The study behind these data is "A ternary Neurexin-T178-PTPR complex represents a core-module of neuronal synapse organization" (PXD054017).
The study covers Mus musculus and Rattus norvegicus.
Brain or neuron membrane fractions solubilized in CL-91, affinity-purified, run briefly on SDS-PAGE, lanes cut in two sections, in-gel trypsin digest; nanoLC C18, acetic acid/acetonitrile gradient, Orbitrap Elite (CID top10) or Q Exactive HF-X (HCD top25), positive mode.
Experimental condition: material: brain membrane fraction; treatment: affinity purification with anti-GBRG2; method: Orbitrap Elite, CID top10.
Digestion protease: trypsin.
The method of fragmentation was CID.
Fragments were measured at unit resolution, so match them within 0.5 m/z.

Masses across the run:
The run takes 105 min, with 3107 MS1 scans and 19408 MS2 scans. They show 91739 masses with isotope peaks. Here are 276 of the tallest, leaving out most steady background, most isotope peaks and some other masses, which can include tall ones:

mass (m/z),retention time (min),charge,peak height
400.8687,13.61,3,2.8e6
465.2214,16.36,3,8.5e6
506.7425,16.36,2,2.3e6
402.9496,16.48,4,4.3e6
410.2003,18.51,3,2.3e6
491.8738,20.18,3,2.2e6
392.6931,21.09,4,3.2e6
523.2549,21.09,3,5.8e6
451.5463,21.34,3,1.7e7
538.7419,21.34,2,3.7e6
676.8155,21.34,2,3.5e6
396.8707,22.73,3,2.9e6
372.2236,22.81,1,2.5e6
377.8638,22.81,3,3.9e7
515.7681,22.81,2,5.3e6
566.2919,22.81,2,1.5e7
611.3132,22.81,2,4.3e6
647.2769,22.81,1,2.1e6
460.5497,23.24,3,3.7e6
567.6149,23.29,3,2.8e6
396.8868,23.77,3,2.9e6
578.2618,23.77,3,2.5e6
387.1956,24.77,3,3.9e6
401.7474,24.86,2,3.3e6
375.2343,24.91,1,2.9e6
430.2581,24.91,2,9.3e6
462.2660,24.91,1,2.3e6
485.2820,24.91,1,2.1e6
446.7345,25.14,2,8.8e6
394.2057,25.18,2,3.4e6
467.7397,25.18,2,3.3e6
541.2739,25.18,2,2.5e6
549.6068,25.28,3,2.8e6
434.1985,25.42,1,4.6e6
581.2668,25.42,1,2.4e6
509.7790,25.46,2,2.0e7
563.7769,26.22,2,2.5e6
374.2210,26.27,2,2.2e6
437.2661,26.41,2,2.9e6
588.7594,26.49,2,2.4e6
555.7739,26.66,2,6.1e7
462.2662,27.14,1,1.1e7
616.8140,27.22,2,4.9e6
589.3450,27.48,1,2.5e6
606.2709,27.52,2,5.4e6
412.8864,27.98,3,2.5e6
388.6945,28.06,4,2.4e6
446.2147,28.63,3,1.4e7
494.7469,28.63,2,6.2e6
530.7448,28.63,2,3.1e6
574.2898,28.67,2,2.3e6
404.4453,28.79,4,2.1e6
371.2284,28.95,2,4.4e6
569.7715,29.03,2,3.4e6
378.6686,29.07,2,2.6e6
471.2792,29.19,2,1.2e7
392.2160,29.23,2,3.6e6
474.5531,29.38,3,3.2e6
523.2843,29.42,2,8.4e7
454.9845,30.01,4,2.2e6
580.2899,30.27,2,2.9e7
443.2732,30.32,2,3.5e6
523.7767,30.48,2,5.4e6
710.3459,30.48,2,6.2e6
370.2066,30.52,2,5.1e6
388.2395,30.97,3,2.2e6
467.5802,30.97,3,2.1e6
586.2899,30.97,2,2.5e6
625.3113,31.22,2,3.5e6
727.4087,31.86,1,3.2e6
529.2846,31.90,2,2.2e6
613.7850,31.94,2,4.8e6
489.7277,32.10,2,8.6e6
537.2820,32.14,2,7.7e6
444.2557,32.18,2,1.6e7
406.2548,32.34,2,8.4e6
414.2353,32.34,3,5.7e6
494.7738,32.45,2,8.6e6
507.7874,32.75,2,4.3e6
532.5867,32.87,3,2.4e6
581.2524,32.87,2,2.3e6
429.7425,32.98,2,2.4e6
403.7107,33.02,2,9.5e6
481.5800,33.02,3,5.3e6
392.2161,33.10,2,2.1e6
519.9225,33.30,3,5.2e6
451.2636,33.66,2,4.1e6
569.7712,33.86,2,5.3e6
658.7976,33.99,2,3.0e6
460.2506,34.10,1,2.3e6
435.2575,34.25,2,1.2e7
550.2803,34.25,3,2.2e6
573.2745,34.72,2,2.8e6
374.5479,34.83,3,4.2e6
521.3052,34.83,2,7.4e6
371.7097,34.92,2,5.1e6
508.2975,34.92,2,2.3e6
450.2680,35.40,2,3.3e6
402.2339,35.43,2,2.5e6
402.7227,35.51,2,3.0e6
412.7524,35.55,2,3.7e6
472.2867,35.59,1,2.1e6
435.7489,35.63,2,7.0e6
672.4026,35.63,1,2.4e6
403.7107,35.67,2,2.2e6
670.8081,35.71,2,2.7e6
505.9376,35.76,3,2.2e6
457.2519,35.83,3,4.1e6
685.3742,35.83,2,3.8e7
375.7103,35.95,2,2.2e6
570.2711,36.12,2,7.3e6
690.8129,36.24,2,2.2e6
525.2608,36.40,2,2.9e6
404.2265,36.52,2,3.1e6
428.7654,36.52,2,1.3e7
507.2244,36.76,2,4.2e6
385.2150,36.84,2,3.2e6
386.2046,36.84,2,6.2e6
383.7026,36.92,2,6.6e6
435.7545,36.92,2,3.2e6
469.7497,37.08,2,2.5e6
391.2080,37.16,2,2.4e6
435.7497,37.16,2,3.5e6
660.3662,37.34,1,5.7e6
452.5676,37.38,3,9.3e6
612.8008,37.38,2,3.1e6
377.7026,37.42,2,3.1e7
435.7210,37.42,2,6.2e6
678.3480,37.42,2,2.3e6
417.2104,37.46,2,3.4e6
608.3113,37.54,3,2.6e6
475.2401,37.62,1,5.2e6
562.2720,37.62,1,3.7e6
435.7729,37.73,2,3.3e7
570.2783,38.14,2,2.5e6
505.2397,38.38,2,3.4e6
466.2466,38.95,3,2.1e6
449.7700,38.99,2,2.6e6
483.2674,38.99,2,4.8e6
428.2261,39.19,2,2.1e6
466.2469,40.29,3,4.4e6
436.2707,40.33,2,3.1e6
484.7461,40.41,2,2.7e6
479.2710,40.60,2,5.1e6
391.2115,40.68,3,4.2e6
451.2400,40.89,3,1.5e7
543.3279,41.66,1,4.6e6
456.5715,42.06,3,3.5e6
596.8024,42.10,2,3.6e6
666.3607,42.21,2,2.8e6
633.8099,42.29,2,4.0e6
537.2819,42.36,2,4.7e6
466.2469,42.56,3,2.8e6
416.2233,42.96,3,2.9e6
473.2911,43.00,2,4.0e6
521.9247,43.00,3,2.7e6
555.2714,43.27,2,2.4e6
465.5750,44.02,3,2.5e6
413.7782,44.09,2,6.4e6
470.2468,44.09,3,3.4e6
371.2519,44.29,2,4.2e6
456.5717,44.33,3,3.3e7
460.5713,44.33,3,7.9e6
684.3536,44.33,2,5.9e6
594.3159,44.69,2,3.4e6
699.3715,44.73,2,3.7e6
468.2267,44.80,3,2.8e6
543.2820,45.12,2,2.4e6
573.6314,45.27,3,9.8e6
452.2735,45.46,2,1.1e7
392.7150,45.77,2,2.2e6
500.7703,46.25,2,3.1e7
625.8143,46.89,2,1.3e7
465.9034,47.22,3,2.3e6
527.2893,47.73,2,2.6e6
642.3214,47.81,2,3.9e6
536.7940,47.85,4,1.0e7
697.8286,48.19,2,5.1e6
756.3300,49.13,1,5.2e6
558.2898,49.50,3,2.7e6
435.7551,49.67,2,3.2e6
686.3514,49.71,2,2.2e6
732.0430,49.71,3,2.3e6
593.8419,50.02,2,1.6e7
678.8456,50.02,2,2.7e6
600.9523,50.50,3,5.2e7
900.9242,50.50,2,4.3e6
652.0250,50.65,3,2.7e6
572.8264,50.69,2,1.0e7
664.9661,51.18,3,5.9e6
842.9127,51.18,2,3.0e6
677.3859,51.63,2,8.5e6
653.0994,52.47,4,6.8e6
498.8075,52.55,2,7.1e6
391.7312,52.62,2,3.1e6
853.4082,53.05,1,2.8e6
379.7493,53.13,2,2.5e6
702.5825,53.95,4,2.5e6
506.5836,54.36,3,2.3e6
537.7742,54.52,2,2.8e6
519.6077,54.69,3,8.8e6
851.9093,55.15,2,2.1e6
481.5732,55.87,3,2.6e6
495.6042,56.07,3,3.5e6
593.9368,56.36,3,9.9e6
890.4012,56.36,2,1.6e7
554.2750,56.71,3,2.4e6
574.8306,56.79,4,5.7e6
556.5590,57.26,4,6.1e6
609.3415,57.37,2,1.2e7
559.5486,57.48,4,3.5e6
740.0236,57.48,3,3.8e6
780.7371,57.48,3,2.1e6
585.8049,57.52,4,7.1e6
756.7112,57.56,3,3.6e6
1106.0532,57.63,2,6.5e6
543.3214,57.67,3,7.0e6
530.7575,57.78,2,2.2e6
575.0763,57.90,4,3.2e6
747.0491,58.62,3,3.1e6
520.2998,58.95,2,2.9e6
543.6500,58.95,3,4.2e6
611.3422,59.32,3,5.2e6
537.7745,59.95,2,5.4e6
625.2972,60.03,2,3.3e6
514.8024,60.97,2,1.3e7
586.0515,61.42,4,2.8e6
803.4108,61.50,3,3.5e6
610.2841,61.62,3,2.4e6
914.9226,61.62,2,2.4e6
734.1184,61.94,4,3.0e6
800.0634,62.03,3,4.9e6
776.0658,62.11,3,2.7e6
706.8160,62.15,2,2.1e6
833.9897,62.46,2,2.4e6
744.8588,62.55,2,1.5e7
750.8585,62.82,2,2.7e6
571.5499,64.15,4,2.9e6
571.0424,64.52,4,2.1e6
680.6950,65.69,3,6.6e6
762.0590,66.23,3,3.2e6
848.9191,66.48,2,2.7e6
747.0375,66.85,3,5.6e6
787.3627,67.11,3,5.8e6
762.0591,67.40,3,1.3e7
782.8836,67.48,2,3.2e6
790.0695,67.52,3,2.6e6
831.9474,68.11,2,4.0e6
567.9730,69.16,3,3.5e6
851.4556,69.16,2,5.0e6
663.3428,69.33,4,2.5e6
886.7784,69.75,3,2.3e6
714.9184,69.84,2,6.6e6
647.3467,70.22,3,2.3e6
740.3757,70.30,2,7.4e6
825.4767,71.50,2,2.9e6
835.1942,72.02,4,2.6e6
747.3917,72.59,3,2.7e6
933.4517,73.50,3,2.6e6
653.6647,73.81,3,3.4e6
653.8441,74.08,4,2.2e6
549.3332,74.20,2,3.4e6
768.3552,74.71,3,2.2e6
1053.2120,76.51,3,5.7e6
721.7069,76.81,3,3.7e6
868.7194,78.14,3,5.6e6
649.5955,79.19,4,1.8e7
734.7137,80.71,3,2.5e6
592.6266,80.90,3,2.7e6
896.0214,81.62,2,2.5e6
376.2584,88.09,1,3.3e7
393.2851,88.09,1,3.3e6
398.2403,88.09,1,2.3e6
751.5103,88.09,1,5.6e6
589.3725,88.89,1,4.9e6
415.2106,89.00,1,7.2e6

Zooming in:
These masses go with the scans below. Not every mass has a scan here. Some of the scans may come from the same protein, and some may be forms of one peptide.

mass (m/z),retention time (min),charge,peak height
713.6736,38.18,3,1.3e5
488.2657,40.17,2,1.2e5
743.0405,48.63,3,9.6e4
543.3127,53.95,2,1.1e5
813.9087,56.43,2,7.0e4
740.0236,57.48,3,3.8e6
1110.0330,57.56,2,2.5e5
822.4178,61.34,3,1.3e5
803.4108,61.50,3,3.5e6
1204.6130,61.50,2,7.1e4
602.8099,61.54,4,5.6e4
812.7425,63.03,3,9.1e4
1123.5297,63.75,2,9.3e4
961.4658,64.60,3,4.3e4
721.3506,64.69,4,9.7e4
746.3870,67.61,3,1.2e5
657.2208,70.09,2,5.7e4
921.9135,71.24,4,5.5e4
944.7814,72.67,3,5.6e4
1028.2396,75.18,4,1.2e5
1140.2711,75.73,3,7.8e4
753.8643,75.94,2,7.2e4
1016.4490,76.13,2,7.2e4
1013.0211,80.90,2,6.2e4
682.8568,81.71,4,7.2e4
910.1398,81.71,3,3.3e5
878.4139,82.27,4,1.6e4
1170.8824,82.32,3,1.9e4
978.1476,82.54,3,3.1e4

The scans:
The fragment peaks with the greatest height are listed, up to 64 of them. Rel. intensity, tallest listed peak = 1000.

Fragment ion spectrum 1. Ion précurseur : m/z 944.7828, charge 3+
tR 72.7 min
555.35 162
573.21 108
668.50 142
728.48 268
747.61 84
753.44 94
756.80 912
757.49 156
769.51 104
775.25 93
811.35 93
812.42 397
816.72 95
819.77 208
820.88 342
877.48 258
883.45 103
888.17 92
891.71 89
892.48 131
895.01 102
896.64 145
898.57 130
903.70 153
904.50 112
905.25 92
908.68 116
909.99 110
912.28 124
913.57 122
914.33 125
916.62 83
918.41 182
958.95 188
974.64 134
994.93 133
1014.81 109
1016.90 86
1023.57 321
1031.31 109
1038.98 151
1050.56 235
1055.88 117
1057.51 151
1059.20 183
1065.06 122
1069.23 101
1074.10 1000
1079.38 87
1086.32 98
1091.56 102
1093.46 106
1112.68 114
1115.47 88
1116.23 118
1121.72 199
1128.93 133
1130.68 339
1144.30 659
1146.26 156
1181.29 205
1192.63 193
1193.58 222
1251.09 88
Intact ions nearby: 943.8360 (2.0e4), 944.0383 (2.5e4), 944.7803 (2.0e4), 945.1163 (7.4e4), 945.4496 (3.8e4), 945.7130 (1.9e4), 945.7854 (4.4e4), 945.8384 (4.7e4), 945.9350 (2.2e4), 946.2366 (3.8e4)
Likeliest peptide: (-17.03)-QVFNTLTEYIQGPC(+57.02)TGNQQSLAHSR - probable
From: Ryanodine receptor 2 (Ryr2, E9Q401)
Peak assignments: 728.48 -> y13²⁺ | 756.80 -> y14²⁺ +G | 820.88 -> y15²⁺ +Q | 877.48 -> y16²⁺ +I | 958.95 -> y17²⁺ +Y | 1023.57 -> y18²⁺ +E | 1074.10 -> y19²⁺ +T | 1130.68 -> y20²⁺ +L | 1181.29 -> y21²⁺ +T | 573.21 -> b5 | 1079.38 -> b9 | 1192.63 -> b10 +I

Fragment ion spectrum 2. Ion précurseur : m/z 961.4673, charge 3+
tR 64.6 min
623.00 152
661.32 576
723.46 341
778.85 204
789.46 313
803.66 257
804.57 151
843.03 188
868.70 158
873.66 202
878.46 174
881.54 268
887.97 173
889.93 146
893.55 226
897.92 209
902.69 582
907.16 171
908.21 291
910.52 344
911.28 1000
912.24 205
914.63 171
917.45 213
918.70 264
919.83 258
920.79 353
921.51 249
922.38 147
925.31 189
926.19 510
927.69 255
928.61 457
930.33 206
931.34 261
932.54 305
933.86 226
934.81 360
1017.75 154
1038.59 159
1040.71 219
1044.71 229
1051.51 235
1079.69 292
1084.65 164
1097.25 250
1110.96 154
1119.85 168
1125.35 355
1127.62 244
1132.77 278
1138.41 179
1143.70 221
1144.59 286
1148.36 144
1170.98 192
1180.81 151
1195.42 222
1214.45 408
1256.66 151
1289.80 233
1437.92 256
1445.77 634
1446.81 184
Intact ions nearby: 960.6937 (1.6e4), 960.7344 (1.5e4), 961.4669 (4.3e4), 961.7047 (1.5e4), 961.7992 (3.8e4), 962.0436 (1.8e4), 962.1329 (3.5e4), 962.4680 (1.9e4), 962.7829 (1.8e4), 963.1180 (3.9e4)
Likeliest peptide: KLEFDGLYITEQPSEDDIKGQWDR - secure
From: Ryanodine receptor 2 (Ryr2, E9Q401) (or a close relative)
Peak assignments: 661.32 -> y5 | 789.46 -> y6 +K | 1017.75 -> y8 +DI | 1132.77 -> y9 +D | 1445.77 -> y12 +PSE | 723.46 -> y12²⁺ | 1040.71 -> y17²⁺ | 1097.25 -> y18²⁺ +L | 1256.66 -> y21²⁺ +FDG | 803.66 -> b7 | 1079.69 -> b9 +YI | 1180.81 -> b10 +T | 1437.92 -> b12 +EQ | 933.86 -> b16²⁺ | 902.69 -> y7 or y15²⁺ | 804.57 -> b7 isotope | 1446.81 -> y12 isotope

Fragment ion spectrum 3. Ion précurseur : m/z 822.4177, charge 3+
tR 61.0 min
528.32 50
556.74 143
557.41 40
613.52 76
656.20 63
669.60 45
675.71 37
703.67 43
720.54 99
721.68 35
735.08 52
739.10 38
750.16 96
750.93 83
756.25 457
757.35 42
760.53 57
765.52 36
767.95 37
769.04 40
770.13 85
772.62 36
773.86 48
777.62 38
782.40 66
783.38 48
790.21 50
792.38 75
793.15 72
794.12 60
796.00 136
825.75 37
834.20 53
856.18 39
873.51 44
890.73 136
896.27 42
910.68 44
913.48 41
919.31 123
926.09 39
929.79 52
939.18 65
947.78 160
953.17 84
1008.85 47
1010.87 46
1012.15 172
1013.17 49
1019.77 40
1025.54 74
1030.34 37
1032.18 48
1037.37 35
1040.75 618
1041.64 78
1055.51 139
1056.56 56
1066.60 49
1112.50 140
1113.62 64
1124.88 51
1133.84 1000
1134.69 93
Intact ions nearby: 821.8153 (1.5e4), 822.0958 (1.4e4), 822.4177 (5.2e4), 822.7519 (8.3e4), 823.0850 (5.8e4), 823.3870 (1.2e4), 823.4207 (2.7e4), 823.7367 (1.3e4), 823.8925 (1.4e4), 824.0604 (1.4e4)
Likeliest peptide: no confident match

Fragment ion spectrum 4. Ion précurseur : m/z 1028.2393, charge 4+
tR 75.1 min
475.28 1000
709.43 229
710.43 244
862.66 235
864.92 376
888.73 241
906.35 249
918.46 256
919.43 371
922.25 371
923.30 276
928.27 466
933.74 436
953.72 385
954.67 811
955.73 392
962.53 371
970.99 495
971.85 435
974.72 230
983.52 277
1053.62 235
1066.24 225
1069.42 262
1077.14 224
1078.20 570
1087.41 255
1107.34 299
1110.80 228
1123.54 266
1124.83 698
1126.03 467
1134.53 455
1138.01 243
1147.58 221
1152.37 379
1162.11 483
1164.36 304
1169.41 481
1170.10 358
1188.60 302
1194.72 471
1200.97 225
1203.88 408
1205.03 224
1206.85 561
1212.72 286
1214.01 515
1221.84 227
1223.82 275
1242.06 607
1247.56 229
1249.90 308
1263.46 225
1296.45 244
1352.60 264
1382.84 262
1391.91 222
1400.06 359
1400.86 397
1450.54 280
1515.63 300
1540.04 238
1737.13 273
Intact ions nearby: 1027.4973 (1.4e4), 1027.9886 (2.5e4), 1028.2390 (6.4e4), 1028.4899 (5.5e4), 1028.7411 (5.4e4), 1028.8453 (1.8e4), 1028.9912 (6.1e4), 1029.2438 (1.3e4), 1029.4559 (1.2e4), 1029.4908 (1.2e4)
Likeliest peptide: EWYQQTHEQQQQLNVLVLASSSTVVMQDESFPAC(+57.02)K with an M+1 precursor - probable
From: Microtubule-associated protein 1A (Map1a, Q9QYR6)
Peak assignments: 475.28 -> y4 | 709.43 -> y6 +SF | 922.25 -> y17²⁺ | 1134.53 -> y21²⁺ | 970.99 -> b15²⁺ | 1077.14 -> b17²⁺ +LV | 1169.41 -> b19²⁺ +LA | 1400.06 -> b24²⁺ | 1212.72 -> b20²⁺ or y10

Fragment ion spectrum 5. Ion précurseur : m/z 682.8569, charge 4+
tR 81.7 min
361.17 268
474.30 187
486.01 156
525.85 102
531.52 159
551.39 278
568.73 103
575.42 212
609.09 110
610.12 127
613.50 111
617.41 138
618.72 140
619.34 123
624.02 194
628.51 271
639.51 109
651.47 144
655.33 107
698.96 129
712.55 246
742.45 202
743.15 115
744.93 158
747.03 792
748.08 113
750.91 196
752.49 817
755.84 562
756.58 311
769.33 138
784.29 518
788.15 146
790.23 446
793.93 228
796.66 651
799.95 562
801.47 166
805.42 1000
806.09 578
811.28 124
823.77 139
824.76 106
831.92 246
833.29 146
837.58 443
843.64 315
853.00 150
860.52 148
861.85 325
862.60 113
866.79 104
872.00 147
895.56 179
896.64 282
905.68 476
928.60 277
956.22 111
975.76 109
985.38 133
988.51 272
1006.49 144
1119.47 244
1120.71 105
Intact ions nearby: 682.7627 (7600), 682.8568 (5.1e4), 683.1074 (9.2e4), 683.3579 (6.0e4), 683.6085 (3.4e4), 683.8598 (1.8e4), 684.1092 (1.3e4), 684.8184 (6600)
Likeliest peptide: ISLFGNDATSIVNC(+57.02)LHILGQTLDAR - secure
From: Ryanodine receptor 2 (Ryr2, E9Q401)
Peak assignments: 361.17 -> y3 +DAR | 474.30 -> y4 +L | 698.96 -> y12²⁺ | 755.84 -> y13²⁺ +N | 805.42 -> y14²⁺ +V | 861.85 -> y15²⁺ +I | 905.68 -> y16²⁺ +S | 956.22 -> y17²⁺ +T | 843.64 -> y23³⁺ | 1006.49 -> b10 | 1119.47 -> b11 +I | 747.03 -> b14²⁺ +VNC(+57.02) | 872.00 -> b16²⁺ +LH | 928.60 -> b17²⁺ +I | 988.51 -> b10-H2O

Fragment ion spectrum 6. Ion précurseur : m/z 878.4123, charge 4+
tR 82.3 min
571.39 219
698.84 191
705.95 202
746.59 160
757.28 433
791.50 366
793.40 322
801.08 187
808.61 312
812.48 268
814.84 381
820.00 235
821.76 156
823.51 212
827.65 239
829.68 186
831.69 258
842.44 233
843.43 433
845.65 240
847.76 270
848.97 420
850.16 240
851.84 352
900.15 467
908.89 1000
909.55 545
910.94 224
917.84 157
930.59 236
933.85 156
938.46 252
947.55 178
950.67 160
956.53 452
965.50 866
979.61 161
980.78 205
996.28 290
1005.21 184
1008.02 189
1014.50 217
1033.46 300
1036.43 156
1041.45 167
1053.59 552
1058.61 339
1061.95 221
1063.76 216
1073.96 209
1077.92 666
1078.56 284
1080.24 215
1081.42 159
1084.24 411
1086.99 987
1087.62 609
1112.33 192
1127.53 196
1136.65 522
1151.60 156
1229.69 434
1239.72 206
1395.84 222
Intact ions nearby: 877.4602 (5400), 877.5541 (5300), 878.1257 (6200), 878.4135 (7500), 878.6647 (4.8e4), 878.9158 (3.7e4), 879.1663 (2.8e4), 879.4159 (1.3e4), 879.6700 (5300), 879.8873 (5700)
Likeliest peptide: IFPGQEPANVWVGWITSDFHQYDTGFDLDR - probable
From: Ryanodine receptor 2 (Ryr2, E9Q401)
Peak assignments: 823.51 -> y7 | 938.46 -> y8 +D | 814.84 -> y13²⁺ | 908.89 -> y15²⁺ +TS | 965.50 -> y16²⁺ +I | 1058.61 -> y17²⁺ +W | 1086.99 -> y18²⁺ +G | 1136.65 -> y19²⁺ +V | 1084.24 -> y28³⁺ | 1053.59 -> b10 | 1239.72 -> b11 +W | 1036.43 -> b10-NH3 | 1229.69 -> y10 or y20²⁺

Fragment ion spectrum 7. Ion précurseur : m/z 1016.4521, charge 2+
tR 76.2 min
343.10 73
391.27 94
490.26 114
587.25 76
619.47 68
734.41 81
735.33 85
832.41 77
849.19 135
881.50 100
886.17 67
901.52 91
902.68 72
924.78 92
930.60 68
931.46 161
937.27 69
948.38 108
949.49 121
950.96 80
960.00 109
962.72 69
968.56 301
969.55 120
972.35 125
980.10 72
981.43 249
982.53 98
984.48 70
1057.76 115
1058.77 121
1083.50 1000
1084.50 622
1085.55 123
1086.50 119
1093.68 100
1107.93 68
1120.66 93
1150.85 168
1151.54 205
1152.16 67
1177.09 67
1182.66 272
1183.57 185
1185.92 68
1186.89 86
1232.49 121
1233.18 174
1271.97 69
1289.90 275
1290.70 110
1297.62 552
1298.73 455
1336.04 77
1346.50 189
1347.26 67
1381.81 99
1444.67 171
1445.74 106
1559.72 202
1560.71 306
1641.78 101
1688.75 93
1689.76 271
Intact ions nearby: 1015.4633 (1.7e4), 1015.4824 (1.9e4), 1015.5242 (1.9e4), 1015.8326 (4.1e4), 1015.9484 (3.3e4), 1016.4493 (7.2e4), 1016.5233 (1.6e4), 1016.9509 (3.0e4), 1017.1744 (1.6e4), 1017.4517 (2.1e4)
Likeliest peptide: NDLEDFDVDSDFEVLMK with an M+1 precursor - secure
From: Ryanodine receptor 2 (Ryr2, E9Q401)
Peak assignments: 391.27 -> y3 +LMK | 490.26 -> y4 +V | 619.47 -> y5 +E | 881.50 -> y7 +DF | 968.56 -> y8 +S | 1083.50 -> y9 +D | 1182.66 -> y10 +V | 1297.62 -> y11 +D | 1444.67 -> y12 +F | 1559.72 -> y13 +D | 1688.75 -> y14 +E | 901.52 -> y15²⁺ +L | 343.10 -> b3 +NDL | 587.25 -> b5 +ED | 734.41 -> b6 +F | 948.38 -> b8 +DV | 832.41 -> b7-NH3 | 930.60 -> b8-H2O | 931.46 -> b8-NH3 | 969.55 -> y8 isotope | 1084.50 -> y9 isotope | 1183.57 -> y10 isotope | 1298.73 -> y11 isotope | 1445.74 -> y12 isotope

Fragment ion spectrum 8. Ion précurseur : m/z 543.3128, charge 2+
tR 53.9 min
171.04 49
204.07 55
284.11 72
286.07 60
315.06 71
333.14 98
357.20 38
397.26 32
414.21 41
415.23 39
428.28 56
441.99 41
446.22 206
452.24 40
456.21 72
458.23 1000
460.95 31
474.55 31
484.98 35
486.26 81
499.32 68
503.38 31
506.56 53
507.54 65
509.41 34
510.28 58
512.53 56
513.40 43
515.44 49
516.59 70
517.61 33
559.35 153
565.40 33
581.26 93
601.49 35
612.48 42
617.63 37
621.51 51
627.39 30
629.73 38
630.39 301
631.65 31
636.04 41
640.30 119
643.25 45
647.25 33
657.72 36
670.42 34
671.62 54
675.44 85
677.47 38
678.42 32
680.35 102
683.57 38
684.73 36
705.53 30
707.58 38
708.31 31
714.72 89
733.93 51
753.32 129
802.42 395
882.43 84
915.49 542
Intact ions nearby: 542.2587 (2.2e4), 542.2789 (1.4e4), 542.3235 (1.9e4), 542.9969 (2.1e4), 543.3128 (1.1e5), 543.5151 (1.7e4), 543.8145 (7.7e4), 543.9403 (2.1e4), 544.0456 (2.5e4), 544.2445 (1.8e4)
Likeliest peptide: AVLD(+57.02)ALLEGK - probable
From: Microtubule-associated protein 1A (Map1a, Q9QYR6) (or a close relative)
Peak assignments: 204.07 -> y2 +GK | 333.14 -> y3 +E | 446.22 -> y4 +L | 559.35 -> y5 +L | 630.39 -> y6 +A | 802.42 -> y7 +D(+57.02) | 915.49 -> y8 +L | 458.23 -> y8²⁺ | 171.04 -> b2 +AV | 284.11 -> b3 +L | 456.21 -> b4 +D(+57.02) | 640.30 -> b6 +AL | 753.32 -> b7 +L | 882.43 -> b8 +E

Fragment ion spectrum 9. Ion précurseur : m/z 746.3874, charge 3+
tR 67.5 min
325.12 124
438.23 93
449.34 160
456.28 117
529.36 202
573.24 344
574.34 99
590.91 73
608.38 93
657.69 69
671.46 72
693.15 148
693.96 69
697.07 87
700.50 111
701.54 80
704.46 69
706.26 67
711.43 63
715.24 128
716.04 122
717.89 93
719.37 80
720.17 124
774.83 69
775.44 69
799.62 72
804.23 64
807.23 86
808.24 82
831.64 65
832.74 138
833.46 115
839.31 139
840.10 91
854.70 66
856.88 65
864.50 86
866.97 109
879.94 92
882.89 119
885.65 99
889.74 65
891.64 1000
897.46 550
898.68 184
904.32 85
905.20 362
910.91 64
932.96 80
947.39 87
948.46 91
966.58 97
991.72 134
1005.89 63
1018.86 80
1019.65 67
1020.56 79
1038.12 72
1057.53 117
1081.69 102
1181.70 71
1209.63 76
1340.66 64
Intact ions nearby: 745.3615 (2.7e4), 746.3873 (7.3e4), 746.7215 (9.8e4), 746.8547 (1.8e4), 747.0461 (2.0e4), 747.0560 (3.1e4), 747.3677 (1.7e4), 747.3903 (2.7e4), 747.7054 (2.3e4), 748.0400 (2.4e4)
Likeliest peptide: AALSLPANVEDVC(+57.02)PNIPSLEK - secure
From: Ryanodine receptor 2 (Ryr2, E9Q401)
Peak assignments: 573.24 -> y5 | 897.46 -> y8 +PNI | 449.34 -> y8²⁺ | 1057.53 -> y9 +C(+57.02) | 529.36 -> y9²⁺ | 807.23 -> y14²⁺ | 891.64 -> y16²⁺ +PA | 991.72 -> y18²⁺ +SL | 456.28 -> b5 | 966.58 -> b10 | 1081.69 -> b11 +D | 590.91 -> b12²⁺ +V | 1340.66 -> b13 +C(+57.02) | 719.37 -> b14²⁺ +P | 832.74 -> b16²⁺ +NI | 325.12 -> b4-H2O | 438.23 -> b5-H2O | 948.46 -> y17²⁺ or b10-H2O | 574.34 -> y5 isotope

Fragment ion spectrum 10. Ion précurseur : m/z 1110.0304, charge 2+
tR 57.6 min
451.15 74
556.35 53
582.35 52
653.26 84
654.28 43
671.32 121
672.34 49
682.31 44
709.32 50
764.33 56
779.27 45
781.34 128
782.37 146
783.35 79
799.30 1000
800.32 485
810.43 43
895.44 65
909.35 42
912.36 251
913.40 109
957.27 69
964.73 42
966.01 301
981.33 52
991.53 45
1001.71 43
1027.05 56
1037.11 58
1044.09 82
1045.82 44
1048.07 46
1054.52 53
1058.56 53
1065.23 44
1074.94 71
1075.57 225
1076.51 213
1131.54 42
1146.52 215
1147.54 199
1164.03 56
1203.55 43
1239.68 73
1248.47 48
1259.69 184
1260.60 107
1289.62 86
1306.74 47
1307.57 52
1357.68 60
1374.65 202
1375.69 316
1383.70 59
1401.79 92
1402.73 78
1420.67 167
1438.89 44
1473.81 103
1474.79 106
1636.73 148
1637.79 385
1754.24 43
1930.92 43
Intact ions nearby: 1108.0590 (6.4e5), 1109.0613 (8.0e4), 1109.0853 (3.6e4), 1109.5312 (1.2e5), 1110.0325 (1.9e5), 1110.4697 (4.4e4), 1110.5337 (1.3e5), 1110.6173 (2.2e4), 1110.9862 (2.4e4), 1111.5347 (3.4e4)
Likeliest peptide: GSSGPPVYVDLAYIPNHC(+57.02)SGK with an M+1 precursor - uncertain / GSSGPPVYVDLAYIPN(+0.98)HC(+57.02)SGK - outside chance
The 1 Da shift has two readings: isotope or deamidation.
From: Microtubule-associated protein 1A (Map1a, Q9QYR6), if the peptide is right
Peak assignments (first sequence): 451.15 -> y4 | 799.30 -> y7 +PNH | 912.36 -> y8 +I | 1075.57 -> y9 +Y | 1146.52 -> y10 +A | 1259.69 -> y11 +L | 1374.65 -> y12 +D | 1473.81 -> y13 +V | 1636.73 -> y14 +Y | 582.35 -> b7 | 1306.74 -> b13 | 781.34 -> y7-H2O | 782.37 -> y7-NH3 | 895.44 -> y8-NH3 | 1058.56 -> y9-NH3 | 1357.68 -> y12-NH3 | 1054.52 -> b11-H2O | 1401.79 -> b14-H2O | 783.35 -> y7-NH3 isotope | 800.32 -> y7 isotope | 913.40 -> y8 isotope | 1260.60 -> y11 isotope | 1402.73 -> b14-H2O isotope | 1474.79 -> y13 isotope

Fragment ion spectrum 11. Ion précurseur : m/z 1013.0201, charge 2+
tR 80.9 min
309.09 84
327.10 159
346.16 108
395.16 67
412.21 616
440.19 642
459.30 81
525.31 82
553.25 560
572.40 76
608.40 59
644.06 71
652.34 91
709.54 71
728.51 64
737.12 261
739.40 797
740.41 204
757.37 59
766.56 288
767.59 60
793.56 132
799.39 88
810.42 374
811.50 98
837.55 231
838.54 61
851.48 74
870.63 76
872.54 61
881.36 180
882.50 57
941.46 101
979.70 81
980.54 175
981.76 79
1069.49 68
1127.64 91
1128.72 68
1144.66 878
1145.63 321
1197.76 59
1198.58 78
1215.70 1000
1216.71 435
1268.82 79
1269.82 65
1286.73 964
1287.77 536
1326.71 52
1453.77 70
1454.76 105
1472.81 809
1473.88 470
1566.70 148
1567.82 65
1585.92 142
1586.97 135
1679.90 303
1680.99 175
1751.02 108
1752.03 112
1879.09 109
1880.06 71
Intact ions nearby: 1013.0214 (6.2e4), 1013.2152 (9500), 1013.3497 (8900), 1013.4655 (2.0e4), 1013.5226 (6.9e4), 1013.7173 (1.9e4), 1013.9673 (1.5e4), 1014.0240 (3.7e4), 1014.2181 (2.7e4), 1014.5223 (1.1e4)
Likeliest peptide: (-17.03)-QTNIIWAAFC(+57.02)AGHLIAQK - uncertain / (-17.03)-QTNIIWAAFC(+57.02)AGHIIAQK - uncertain
I/L variants: identical fragment masses.
From: Dol-P-Glc:Glc(2)Man(9)GlcNAc(2)-PP-Dol alpha-1,2-glucosyltransferase (Alg10b, Q3UGP8)
Peak assignments (first sequence): 346.16 -> y3 +AQK | 459.30 -> y4 +I | 572.40 -> y5 +L | 709.54 -> y6 +H | 766.56 -> y7 +G | 837.55 -> y8 +A | 1144.66 -> y10 +FC(+57.02) | 1215.70 -> y11 +A | 608.40 -> y11²⁺ | 1286.73 -> y12 +A | 644.06 -> y12²⁺ | 1472.81 -> y13 +W | 737.12 -> y13²⁺ | 1585.92 -> y14 +I | 327.10 -> b3 +(-17.03)-QTN | 440.19 -> b4 +I | 553.25 -> b5 +I | 739.40 -> b6 +W | 810.42 -> b7 +A | 881.36 -> b8 +A | 1453.77 -> b13 | 1566.70 -> b14 +L | 1679.90 -> b15 +I | 1751.02 -> b16 +A | 1879.09 -> b17 +Q | 980.54 -> y9-NH3 | 1127.64 -> y10-NH3 | 1197.76 -> y11-H2O | 1198.58 -> y11-NH3 | 1268.82 -> y12-H2O | 1454.76 -> y13-H2O | 309.09 -> b3-H2O | 412.21 -> a4 | 525.31 -> a5 | 793.56 -> y14²⁺ or b7-NH3 | 740.41 -> b6 isotope | 767.59 -> y7 isotope | 811.50 -> b7 isotope | 838.54 -> y8 isotope | 882.50 -> b8 isotope | 1128.72 -> y10-NH3 isotope | 1145.63 -> y10 isotope | 1216.71 -> y11 isotope | 1269.82 -> y12-H2O isotope | 1287.77 -> y12 isotope | 1473.88 -> y13 isotope | 1567.82 -> b14 isotope | 1586.97 -> y14 isotope | 1680.99 -> b15 isotope | 1752.03 -> b16 isotope | 1880.06 -> b17 isotope

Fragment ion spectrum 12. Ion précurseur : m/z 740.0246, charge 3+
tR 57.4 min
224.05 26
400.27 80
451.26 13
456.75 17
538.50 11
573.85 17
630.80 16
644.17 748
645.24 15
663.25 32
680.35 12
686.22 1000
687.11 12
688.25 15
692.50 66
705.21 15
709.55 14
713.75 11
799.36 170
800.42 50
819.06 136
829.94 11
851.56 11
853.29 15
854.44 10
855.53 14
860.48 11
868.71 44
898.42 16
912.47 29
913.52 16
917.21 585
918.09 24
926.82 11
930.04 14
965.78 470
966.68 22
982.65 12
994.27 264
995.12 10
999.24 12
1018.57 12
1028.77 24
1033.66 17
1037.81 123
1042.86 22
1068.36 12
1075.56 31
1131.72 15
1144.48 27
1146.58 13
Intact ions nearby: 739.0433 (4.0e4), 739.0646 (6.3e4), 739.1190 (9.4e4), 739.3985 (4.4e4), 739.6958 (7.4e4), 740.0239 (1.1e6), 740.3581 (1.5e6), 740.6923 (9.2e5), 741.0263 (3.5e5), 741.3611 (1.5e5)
Likeliest peptide: GSSGPPVYVDLAYIPNHC(+57.02)SGK - secure
From: Microtubule-associated protein 1A (Map1a, Q9QYR6)
Peak assignments: 799.36 -> y7 | 400.27 -> y7²⁺ | 912.47 -> y8 +I | 1075.56 -> y9 +Y | 819.06 -> y14²⁺ | 868.71 -> y15²⁺ +V | 917.21 -> y16²⁺ +P | 965.78 -> y17²⁺ +P | 644.17 -> y17³⁺ | 994.27 -> y18²⁺ +G | 663.25 -> y18³⁺ | 1037.81 -> y19²⁺ +S | 1028.77 -> y19-H2O²⁺ | 686.22 -> y19-H2O³⁺ | 800.42 -> y7 isotope | 913.52 -> y8 isotope

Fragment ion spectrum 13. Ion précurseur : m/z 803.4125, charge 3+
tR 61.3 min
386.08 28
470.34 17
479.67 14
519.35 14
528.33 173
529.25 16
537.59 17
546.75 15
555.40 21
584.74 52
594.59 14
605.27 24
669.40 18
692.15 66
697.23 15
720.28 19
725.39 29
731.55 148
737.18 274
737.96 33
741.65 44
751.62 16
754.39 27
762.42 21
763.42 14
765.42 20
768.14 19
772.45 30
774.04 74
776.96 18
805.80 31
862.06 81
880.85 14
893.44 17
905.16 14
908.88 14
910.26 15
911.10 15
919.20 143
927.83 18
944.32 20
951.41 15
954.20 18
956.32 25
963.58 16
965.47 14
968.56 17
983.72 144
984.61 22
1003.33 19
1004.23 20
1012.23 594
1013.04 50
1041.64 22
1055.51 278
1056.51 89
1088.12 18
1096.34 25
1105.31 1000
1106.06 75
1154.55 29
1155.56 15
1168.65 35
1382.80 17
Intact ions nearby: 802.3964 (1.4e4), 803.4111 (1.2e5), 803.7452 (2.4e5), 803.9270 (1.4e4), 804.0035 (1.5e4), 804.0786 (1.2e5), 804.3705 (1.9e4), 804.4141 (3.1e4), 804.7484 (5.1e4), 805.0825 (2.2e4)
Likeliest peptide: AQWGENLQVTLIPTHDTEVTR - secure
From: Microtubule-associated protein 1A (Map1a, Q9QYR6)
Peak assignments: 605.27 -> y5 | 1055.51 -> y9 | 528.33 -> y9²⁺ | 1168.65 -> y10 +I | 584.74 -> y10²⁺ | 692.15 -> y12²⁺ +TL | 741.65 -> y13²⁺ +V | 805.80 -> y14²⁺ +Q | 862.06 -> y15²⁺ +L | 919.20 -> y16²⁺ +N | 983.72 -> y17²⁺ +E | 1012.23 -> y18²⁺ +G | 1105.31 -> y19²⁺ +W | 737.18 -> y19³⁺ | 386.08 -> b3 +AQW | 1056.51 -> y9 isotope

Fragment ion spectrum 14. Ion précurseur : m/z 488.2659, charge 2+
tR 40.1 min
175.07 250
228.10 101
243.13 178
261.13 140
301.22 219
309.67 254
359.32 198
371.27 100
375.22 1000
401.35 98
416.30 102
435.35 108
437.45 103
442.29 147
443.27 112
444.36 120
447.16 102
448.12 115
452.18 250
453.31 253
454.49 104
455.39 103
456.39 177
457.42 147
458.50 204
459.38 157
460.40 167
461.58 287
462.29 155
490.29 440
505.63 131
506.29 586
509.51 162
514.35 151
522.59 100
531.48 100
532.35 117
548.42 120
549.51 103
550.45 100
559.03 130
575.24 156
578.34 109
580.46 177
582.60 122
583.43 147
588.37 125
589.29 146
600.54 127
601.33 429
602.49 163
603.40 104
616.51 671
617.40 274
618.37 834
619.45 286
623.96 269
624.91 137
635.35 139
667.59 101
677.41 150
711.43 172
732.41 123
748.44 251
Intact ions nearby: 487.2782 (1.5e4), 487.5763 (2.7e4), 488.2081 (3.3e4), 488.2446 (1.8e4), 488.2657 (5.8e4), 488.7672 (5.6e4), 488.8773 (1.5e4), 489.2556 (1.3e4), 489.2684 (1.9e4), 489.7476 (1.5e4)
Likeliest peptide: K(+27.99)SNKDSLR - favoured / (+27.99)-KSNKDSLR - outside chance
These differ only in where the modification sits.
From: Ryanodine receptor 2 (Ryr2, E9Q401)
Peak assignments (first sequence): 175.07 -> y1 +R | 375.22 -> y3 +SL | 490.29 -> y4 +D | 618.37 -> y5 +K | 732.41 -> y6 +N | 601.33 -> b5 | 602.49 -> b5 isotope | 619.45 -> y5 isotope

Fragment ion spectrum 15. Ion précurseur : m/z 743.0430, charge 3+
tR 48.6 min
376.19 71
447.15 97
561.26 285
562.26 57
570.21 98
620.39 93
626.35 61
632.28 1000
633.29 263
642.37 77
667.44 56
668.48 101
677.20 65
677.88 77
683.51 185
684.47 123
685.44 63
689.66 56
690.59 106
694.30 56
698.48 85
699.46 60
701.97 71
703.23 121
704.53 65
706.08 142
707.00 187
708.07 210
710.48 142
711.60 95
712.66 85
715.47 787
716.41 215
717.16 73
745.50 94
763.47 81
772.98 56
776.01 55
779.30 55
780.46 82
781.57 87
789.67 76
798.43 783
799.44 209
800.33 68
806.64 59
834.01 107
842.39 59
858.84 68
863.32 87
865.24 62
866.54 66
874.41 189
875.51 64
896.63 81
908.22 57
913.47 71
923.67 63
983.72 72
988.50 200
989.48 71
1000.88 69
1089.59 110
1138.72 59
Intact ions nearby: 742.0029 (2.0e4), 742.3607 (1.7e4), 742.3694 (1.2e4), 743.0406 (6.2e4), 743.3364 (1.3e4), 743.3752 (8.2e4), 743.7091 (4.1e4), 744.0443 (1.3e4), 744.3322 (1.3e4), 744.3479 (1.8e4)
Likeliest peptide: K(+27.99)KVWLDPNETNEIANANSR - outside chance / (+27.99)-KKVWLDPNETNEIANANSR - outside chance / KK(+27.99)VWLDPNETNEIANANSR - outside chance
These differ only in where the modification sits.
From: Large ribosomal subunit protein eL19 (Rpl19, P84099)
Peak assignments (first sequence): 376.19 -> y3 +NSR | 447.15 -> y4 +A | 561.26 -> y5 +N | 632.28 -> y6 +A | 745.50 -> y7 +I | 874.41 -> y8 +E | 988.50 -> y9 +N | 1089.59 -> y10 +T | 715.47 -> y13²⁺ +PNE | 772.98 -> y14²⁺ +D | 683.51 -> b5 | 1138.72 -> b9 | 620.39 -> b10²⁺ +T | 834.01 -> b14²⁺ | 983.72 -> b17²⁺ +NAN | 780.46 -> b6-H2O | 668.48 -> b11-H2O²⁺ | 570.21 -> b4 or b9²⁺ | 798.43 -> b6 or b13²⁺ | 562.26 -> y5 isotope | 633.29 -> y6 isotope | 875.51 -> y8 isotope | 989.48 -> y9 isotope

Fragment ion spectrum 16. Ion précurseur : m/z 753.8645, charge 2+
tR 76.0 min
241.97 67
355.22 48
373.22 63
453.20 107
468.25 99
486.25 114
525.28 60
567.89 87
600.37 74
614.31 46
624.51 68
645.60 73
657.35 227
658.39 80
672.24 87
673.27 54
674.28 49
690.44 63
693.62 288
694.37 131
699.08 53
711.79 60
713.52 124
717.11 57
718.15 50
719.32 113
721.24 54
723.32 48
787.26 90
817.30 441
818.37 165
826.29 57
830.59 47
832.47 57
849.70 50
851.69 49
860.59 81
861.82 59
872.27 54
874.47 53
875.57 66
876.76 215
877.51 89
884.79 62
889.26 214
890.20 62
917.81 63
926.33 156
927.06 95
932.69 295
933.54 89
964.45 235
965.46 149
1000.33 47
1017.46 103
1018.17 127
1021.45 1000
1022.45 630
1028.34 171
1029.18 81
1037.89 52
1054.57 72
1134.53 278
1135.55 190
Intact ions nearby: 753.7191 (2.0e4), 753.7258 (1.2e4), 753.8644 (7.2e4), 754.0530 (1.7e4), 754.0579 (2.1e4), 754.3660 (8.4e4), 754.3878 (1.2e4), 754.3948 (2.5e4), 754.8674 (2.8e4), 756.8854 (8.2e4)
Likeliest peptide: TSALLGFC(+57.02)GFMFR - secure
From: Dol-P-Glc:Glc(2)Man(9)GlcNAc(2)-PP-Dol alpha-1,2-glucosyltransferase (Alg10b, Q3UGP8)
Peak assignments: 453.20 -> y3 +MFR | 600.37 -> y4 +F | 657.35 -> y5 +G | 817.30 -> y6 +C(+57.02) | 964.45 -> y7 +F | 1021.45 -> y8 +G | 1134.53 -> y9 +L | 567.89 -> y9²⁺ | 373.22 -> b4 | 486.25 -> b5 +L | 690.44 -> b7 +GF | 1054.57 -> b10 +C(+57.02)GF | 355.22 -> b4-H2O | 468.25 -> b5-H2O | 525.28 -> b6-H2O | 832.47 -> b8-H2O | 658.39 -> y5 isotope | 818.37 -> y6 isotope | 965.46 -> y7 isotope | 1022.45 -> y8 isotope | 1135.55 -> y9 isotope

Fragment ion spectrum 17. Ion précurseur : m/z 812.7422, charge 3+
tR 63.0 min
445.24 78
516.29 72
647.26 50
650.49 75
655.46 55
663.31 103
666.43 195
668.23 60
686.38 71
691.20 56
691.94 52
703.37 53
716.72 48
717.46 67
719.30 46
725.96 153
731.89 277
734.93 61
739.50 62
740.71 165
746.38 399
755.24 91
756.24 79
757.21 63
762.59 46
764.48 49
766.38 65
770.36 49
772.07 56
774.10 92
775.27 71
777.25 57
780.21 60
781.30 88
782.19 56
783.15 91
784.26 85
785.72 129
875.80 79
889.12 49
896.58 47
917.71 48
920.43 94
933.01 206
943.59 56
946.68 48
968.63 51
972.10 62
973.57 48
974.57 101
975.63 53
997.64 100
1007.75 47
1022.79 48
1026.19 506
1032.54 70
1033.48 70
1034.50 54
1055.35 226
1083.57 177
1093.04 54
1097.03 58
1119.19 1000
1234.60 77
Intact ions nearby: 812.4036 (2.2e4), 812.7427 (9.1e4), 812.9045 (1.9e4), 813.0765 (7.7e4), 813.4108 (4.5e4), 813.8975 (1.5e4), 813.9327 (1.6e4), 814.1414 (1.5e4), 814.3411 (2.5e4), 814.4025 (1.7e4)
Likeliest peptide: AQWGENLQVTLIPT(+27.99)HDTEVTR - outside chance / AQWGENLQVTLIPTHDTEVT(+27.99)R - outside chance / AQWGENLQVTLIPTHDT(+27.99)EVTR - outside chance
These differ only in where the modification sits.
From: Microtubule-associated protein 1A (Map1a, Q9QYR6), if the peptide is right
Peak assignments (first sequence): 1083.57 -> y9 | 655.46 -> y11²⁺ +LI | 755.24 -> y13²⁺ +VT | 933.01 -> y16²⁺ +NLQ | 997.64 -> y17²⁺ +E | 1026.19 -> y18²⁺ +G | 1119.19 -> y19²⁺ +W | 686.38 -> b6 | 725.96 -> b13²⁺ | 703.37 -> y6-NH3 | 746.38 -> y19³⁺ or y13-H2O²⁺ | 781.30 -> b7-H2O or b14-H2O²⁺

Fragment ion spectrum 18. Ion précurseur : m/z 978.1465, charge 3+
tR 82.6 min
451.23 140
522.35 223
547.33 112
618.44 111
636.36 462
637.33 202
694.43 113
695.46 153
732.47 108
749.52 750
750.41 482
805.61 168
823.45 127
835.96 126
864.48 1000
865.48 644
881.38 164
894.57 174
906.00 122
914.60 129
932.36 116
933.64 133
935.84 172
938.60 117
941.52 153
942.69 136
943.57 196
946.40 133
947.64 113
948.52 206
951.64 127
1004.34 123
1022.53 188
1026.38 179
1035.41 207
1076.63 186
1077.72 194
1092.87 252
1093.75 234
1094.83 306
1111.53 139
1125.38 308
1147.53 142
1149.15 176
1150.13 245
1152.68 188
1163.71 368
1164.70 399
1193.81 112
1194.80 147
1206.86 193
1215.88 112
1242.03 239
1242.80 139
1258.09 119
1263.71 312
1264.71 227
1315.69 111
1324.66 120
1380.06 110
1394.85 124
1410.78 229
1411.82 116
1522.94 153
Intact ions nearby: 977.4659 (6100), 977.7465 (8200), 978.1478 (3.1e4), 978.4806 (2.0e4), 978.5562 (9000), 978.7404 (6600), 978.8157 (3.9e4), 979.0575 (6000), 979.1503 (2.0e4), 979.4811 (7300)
Likeliest peptide: KDVGFFQSLAGLMQSC(+57.02)SVLDLNAFER - secure
From: Ryanodine receptor 2 (Ryr2, E9Q401)
Peak assignments: 451.23 -> y3 +FER | 522.35 -> y4 +A | 636.36 -> y5 +N | 749.52 -> y6 +L | 864.48 -> y7 +D | 1076.63 -> y9 +VL | 1163.71 -> y10 +S | 1410.78 -> y12 +SC(+57.02) | 1193.81 -> y21²⁺ | 547.33 -> b5 | 694.43 -> b6 +F | 1022.53 -> b9 +QSL | 1263.71 -> b12 +AGL | 1394.85 -> b13 +M | 1522.94 -> b14 +Q | 805.61 -> b15²⁺ +S | 1035.41 -> b19²⁺ | 1092.87 -> b20²⁺ +D | 1149.15 -> b21²⁺ +L | 1380.06 -> b25²⁺ | 732.47 -> y6-NH3 | 637.33 -> y5 isotope | 865.48 -> y7 isotope | 1264.71 -> b12 isotope | 1411.82 -> y12 isotope

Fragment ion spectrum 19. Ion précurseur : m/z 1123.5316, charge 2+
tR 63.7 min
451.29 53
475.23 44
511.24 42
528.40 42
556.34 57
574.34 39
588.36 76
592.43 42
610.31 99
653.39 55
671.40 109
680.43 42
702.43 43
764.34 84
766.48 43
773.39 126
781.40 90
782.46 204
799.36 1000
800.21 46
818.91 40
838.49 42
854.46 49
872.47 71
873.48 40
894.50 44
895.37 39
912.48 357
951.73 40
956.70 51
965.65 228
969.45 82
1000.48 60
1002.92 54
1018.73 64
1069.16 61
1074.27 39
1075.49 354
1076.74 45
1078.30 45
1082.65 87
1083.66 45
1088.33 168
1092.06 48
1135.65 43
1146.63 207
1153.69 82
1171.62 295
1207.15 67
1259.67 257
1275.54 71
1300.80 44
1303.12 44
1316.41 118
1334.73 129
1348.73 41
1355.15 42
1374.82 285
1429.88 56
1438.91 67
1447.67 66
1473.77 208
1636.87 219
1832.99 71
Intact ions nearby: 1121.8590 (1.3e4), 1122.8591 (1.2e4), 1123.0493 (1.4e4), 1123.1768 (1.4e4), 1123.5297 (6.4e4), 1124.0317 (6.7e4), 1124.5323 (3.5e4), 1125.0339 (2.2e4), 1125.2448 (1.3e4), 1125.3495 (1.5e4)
Likeliest peptide: (+27.99)-GSSGPPVYVDLAYIPNHC(+57.02)SGK - uncertain / GS(+27.99)SGPPVYVDLAYIPNHC(+57.02)SGK - outside chance / GSS(+27.99)GPPVYVDLAYIPNHC(+57.02)SGK - outside chance
These differ only in where the modification sits.
From: Microtubule-associated protein 1A (Map1a, Q9QYR6)
Peak assignments (first sequence): 451.29 -> y4 | 588.36 -> y5 +H | 702.43 -> y6 +N | 799.36 -> y7 +P | 912.48 -> y8 +I | 1075.49 -> y9 +Y | 1146.63 -> y10 +A | 1259.67 -> y11 +L | 1374.82 -> y12 +D | 1473.77 -> y13 +V | 1636.87 -> y14 +Y | 818.91 -> y14²⁺ | 1832.99 -> y16 +PV | 965.65 -> y17²⁺ +P | 511.24 -> b6 | 610.31 -> b7 +V | 773.39 -> b8 +Y | 872.47 -> b9 +V | 1171.62 -> b12 +DLA | 1334.73 -> b13 +Y | 1447.67 -> b14 +I | 781.40 -> y7-H2O | 782.46 -> y7-NH3 | 894.50 -> y8-H2O | 592.43 -> b7-H2O | 854.46 -> b9-H2O | 969.45 -> b10-H2O | 1082.65 -> b11-H2O | 1153.69 -> b12-H2O | 1429.88 -> b14-H2O | 800.21 -> y7 isotope | 873.48 -> b9 isotope | 1083.66 -> b11-H2O isotope

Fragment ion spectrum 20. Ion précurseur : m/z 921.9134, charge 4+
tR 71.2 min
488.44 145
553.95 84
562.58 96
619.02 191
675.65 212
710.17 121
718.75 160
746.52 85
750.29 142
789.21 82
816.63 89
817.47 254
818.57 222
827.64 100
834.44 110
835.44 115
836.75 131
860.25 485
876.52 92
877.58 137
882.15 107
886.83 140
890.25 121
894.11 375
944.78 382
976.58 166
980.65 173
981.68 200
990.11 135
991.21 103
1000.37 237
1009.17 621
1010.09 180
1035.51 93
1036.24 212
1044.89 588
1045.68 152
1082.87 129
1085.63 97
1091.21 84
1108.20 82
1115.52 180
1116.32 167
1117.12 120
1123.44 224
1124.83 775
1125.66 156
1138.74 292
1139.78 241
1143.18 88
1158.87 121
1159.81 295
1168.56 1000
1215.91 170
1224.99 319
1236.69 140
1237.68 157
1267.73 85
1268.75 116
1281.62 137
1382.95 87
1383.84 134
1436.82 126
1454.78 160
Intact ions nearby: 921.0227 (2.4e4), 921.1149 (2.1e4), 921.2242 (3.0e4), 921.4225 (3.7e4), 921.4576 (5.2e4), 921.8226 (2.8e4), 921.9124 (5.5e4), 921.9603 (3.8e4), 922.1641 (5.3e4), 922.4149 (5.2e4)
Likeliest peptide: HYTQSETEFLLSC(+57.02)AETDEN(+0.98)ETLDYEEFVKR - favoured / HYTQSETEFLLSC(+57.02)AETDENETLDYEEFVKR with an M+1 precursor - outside chance
The 1 Da shift has two readings: isotope or deamidation.
From: Ryanodine receptor 2 (Ryr2, E9Q401)
Peak assignments (first sequence): 1085.63 -> y8 | 944.78 -> y15²⁺ | 1009.17 -> y16²⁺ +E | 1044.89 -> y17²⁺ +A | 1124.83 -> y18²⁺ +C(+57.02) | 1168.56 -> y19²⁺ +S | 1224.99 -> y20²⁺ +L | 980.65 -> y24³⁺ | 976.58 -> b8 | 1123.44 -> b9 +F | 1236.69 -> b10 +L | 619.02 -> b10²⁺ | 1436.82 -> b12 +LS | 834.44 -> b14²⁺ +C(+57.02)A | 1281.62 -> y21²⁺ or y10-H2O

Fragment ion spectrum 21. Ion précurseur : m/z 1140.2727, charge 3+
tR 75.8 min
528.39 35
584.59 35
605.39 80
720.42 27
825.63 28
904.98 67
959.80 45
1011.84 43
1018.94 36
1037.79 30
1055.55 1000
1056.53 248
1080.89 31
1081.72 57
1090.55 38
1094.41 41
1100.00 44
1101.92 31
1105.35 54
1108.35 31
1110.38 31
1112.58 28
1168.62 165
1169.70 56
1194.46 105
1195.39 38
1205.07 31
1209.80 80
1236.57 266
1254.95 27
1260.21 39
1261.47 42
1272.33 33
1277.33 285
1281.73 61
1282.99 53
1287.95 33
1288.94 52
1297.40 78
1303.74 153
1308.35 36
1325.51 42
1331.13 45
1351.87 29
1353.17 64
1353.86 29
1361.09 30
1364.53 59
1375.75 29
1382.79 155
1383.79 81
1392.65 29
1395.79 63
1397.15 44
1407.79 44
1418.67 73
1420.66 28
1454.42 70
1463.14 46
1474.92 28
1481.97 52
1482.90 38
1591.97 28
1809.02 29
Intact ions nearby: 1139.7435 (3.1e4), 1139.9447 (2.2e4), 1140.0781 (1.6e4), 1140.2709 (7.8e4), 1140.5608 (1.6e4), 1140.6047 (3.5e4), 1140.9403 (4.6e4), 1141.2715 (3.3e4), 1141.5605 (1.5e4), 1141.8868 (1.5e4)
Likeliest peptide: AVLDALLEGKAQWGENLQVTLIPTHDTEVTR with an M+1 precursor - probable
From: Microtubule-associated protein 1A (Map1a, Q9QYR6)
Peak assignments: 605.39 -> y5 | 720.42 -> y6 +D | 1055.55 -> y9 +PTH | 528.39 -> y9²⁺ | 1168.62 -> y10 +I | 1281.73 -> y11 +L | 1382.79 -> y12 +T | 1481.97 -> y13 +V | 1105.35 -> y19²⁺ | 1297.40 -> y23²⁺ | 1474.92 -> y26²⁺ +LLE | 825.63 -> b8 | 1081.72 -> b11 +GKA | 1209.80 -> b12 +Q | 1395.79 -> b13 +W | 1809.02 -> b17 | 904.98 -> b17²⁺ | 1591.97 -> y14-H2O | 1056.53 -> y9 isotope | 1169.70 -> y10 isotope | 1383.79 -> y12 isotope | 1482.90 -> y13 isotope

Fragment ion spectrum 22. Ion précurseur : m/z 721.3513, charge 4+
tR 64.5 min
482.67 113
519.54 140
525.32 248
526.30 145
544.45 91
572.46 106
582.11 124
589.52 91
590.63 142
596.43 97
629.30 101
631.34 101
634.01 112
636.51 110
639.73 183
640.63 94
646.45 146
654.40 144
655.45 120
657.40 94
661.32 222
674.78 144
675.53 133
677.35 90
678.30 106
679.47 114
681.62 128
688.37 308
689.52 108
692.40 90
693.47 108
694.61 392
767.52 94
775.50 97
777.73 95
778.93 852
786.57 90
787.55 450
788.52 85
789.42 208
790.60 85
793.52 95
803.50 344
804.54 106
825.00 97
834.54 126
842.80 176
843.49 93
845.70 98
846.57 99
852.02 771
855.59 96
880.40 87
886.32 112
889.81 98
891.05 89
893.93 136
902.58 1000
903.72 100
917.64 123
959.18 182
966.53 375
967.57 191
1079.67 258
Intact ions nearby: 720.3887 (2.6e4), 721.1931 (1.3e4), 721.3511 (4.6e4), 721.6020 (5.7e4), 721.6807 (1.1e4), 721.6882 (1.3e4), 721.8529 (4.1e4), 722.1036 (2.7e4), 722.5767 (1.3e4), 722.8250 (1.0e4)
The same neutral mass as scan 2, in a different charge state and at about the same time. The peaks in common include that scan's b7, b9, y5 and y6.
Likeliest peptide: KLEFDGLYITEQPSEDDIKGQWDR - secure
From: Ryanodine receptor 2 (Ryr2, E9Q401) (or a close relative)
Peak assignments: 661.32 -> y5 | 789.42 -> y6 +K | 787.55 -> y13²⁺ | 852.02 -> y14²⁺ +E | 959.18 -> y16²⁺ +IT | 803.50 -> b7 | 966.53 -> b8 +Y | 1079.67 -> b9 +I | 902.58 -> y7 or y15²⁺ | 790.60 -> y6 isotope | 804.54 -> b7 isotope | 967.57 -> b8 isotope

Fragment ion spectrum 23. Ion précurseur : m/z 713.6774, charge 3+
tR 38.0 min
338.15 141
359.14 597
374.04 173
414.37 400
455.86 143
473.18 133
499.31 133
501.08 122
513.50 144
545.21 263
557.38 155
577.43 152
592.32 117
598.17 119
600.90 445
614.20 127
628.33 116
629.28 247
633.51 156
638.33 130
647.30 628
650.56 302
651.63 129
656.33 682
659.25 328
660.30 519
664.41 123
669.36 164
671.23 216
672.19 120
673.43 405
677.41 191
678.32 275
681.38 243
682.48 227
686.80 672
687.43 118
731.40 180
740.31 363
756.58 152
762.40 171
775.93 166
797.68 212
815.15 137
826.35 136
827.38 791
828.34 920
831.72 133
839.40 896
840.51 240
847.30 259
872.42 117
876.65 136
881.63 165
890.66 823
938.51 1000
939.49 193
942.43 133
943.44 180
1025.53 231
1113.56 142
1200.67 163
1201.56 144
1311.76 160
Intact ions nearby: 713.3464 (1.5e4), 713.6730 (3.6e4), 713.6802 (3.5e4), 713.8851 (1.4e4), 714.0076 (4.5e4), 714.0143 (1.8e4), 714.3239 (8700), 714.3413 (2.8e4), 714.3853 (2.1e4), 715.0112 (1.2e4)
Likeliest peptide: VRASYYVVSGNDPAN(+0.98)GEPSR - probable
From: Microtubule-associated protein 1A (Map1a, Q9QYR6)
Peak assignments: 359.14 -> y3 +PSR | 545.21 -> y5 +GE | 660.30 -> y6 +N(+0.98) | 828.34 -> y8 +PA | 943.44 -> y9 +D | 650.56 -> y13²⁺ | 942.43 -> y18²⁺ | 839.40 -> b7 | 938.51 -> b8 +V | 1025.53 -> b9 +S | 513.50 -> b9²⁺ | 656.33 -> b12²⁺ +GND | 826.35 -> b16²⁺ | 890.66 -> b17²⁺ +E | 592.32 -> y12-H2O²⁺ | 647.30 -> b12-H2O²⁺ | 731.40 -> y7 or b14-H2O²⁺ | 740.31 -> b6 or b14²⁺ | 840.51 -> b7 isotope

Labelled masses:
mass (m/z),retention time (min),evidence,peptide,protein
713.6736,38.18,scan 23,VRASYYVVSGNDPAN(+0.98)GEPSR,Map1a
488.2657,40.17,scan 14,K(+27.99)SNKDSLR (site uncertain),Ryr2
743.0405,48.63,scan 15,K(+27.99)KVWLDPNETNEIANANSR (site uncertain),Rpl19
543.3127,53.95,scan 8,AVLD(+57.02)ALLEGK,Map1a (or a close relative)
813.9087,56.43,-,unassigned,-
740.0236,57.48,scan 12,GSSGPPVYVDLAYIPNHC(+57.02)SGK,Map1a
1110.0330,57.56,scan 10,GSSGPPVYVDLAYIPNHC(+57.02)SGK with an M+1 precursor (only a guess),"Map1a, if the peptide is right"
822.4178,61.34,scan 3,unassigned,-
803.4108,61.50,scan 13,AQWGENLQVTLIPTHDTEVTR,Map1a
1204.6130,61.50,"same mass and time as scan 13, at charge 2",AQWGENLQVTLIPTHDTEVTR,Map1a
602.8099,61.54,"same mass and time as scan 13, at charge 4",AQWGENLQVTLIPTHDTEVTR,Map1a
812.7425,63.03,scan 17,AQWGENLQVTLIPT(+27.99)HDTEVTR (only a guess),"Map1a, if the peptide is right"
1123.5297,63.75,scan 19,(+27.99)-GSSGPPVYVDLAYIPNHC(+57.02)SGK (site uncertain),Map1a
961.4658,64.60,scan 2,KLEFDGLYITEQPSEDDIKGQWDR,Ryr2 (or a close relative)
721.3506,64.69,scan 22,KLEFDGLYITEQPSEDDIKGQWDR,Ryr2 (or a close relative)
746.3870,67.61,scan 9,AALSLPANVEDVC(+57.02)PNIPSLEK,Ryr2
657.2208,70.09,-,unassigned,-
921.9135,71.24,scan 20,HYTQSETEFLLSC(+57.02)AETDEN(+0.98)ETLDYEEFVKR (uncertain),Ryr2
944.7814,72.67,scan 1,(-17.03)-QVFNTLTEYIQGPC(+57.02)TGNQQSLAHSR,Ryr2
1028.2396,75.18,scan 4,EWYQQTHEQQQQLNVLVLASSSTVVMQDESFPAC(+57.02)K with an M+1 precursor,Map1a
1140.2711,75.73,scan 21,AVLDALLEGKAQWGENLQVTLIPTHDTEVTR with an M+1 precursor,Map1a
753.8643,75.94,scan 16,TSALLGFC(+57.02)GFMFR,Alg10b
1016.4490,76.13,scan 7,NDLEDFDVDSDFEVLMK with an M+1 precursor,Ryr2
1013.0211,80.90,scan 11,(-17.03)-QTNIIWAAFC(+57.02)AGHLIAQK (I or L uncertain),Alg10b
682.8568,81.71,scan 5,ISLFGNDATSIVNC(+57.02)LHILGQTLDAR,Ryr2
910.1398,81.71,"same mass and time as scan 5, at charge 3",ISLFGNDATSIVNC(+57.02)LHILGQTLDAR,Ryr2
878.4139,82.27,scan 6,IFPGQEPANVWVGWITSDFHQYDTGFDLDR,Ryr2
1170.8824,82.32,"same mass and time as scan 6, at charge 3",IFPGQEPANVWVGWITSDFHQYDTGFDLDR,Ryr2
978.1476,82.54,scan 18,KDVGFFQSLAGLMQSC(+57.02)SVLDLNAFER,Ryr2

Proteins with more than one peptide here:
- Scans 1, 2, 5, 6, 7, 9, 14, 18, 20 and 22: 9 peptides of Ryanodine receptor 2 (Ryr2, E9Q401). These scans cover residues 1044-1051, 1332-1348, 1432-1461, 3018-3042, 3192-3212, 3784-3809, 3914-3938, 4056-4085 and 4608-4631 of its 4966 residues. 1 of the peptides could also come from a close relative.
- Scans 4, 8, 12, 13, 19, 21 and 23: 6 peptides of Microtubule-associated protein 1A (Map1a, Q9QYR6). These scans cover residues 2658-2678 and 2688-2773 of its 2776 residues. 1 of the peptides could also come from a close relative. Scans 10 and 17 may belong here too.
- Scans 11 and 16: 2 peptides of Dol-P-Glc:Glc(2)Man(9)GlcNAc(2)-PP-Dol alpha-1,2-glucosyltransferase (Alg10b, Q3UGP8). These scans cover residues 174-204 of its 474 residues.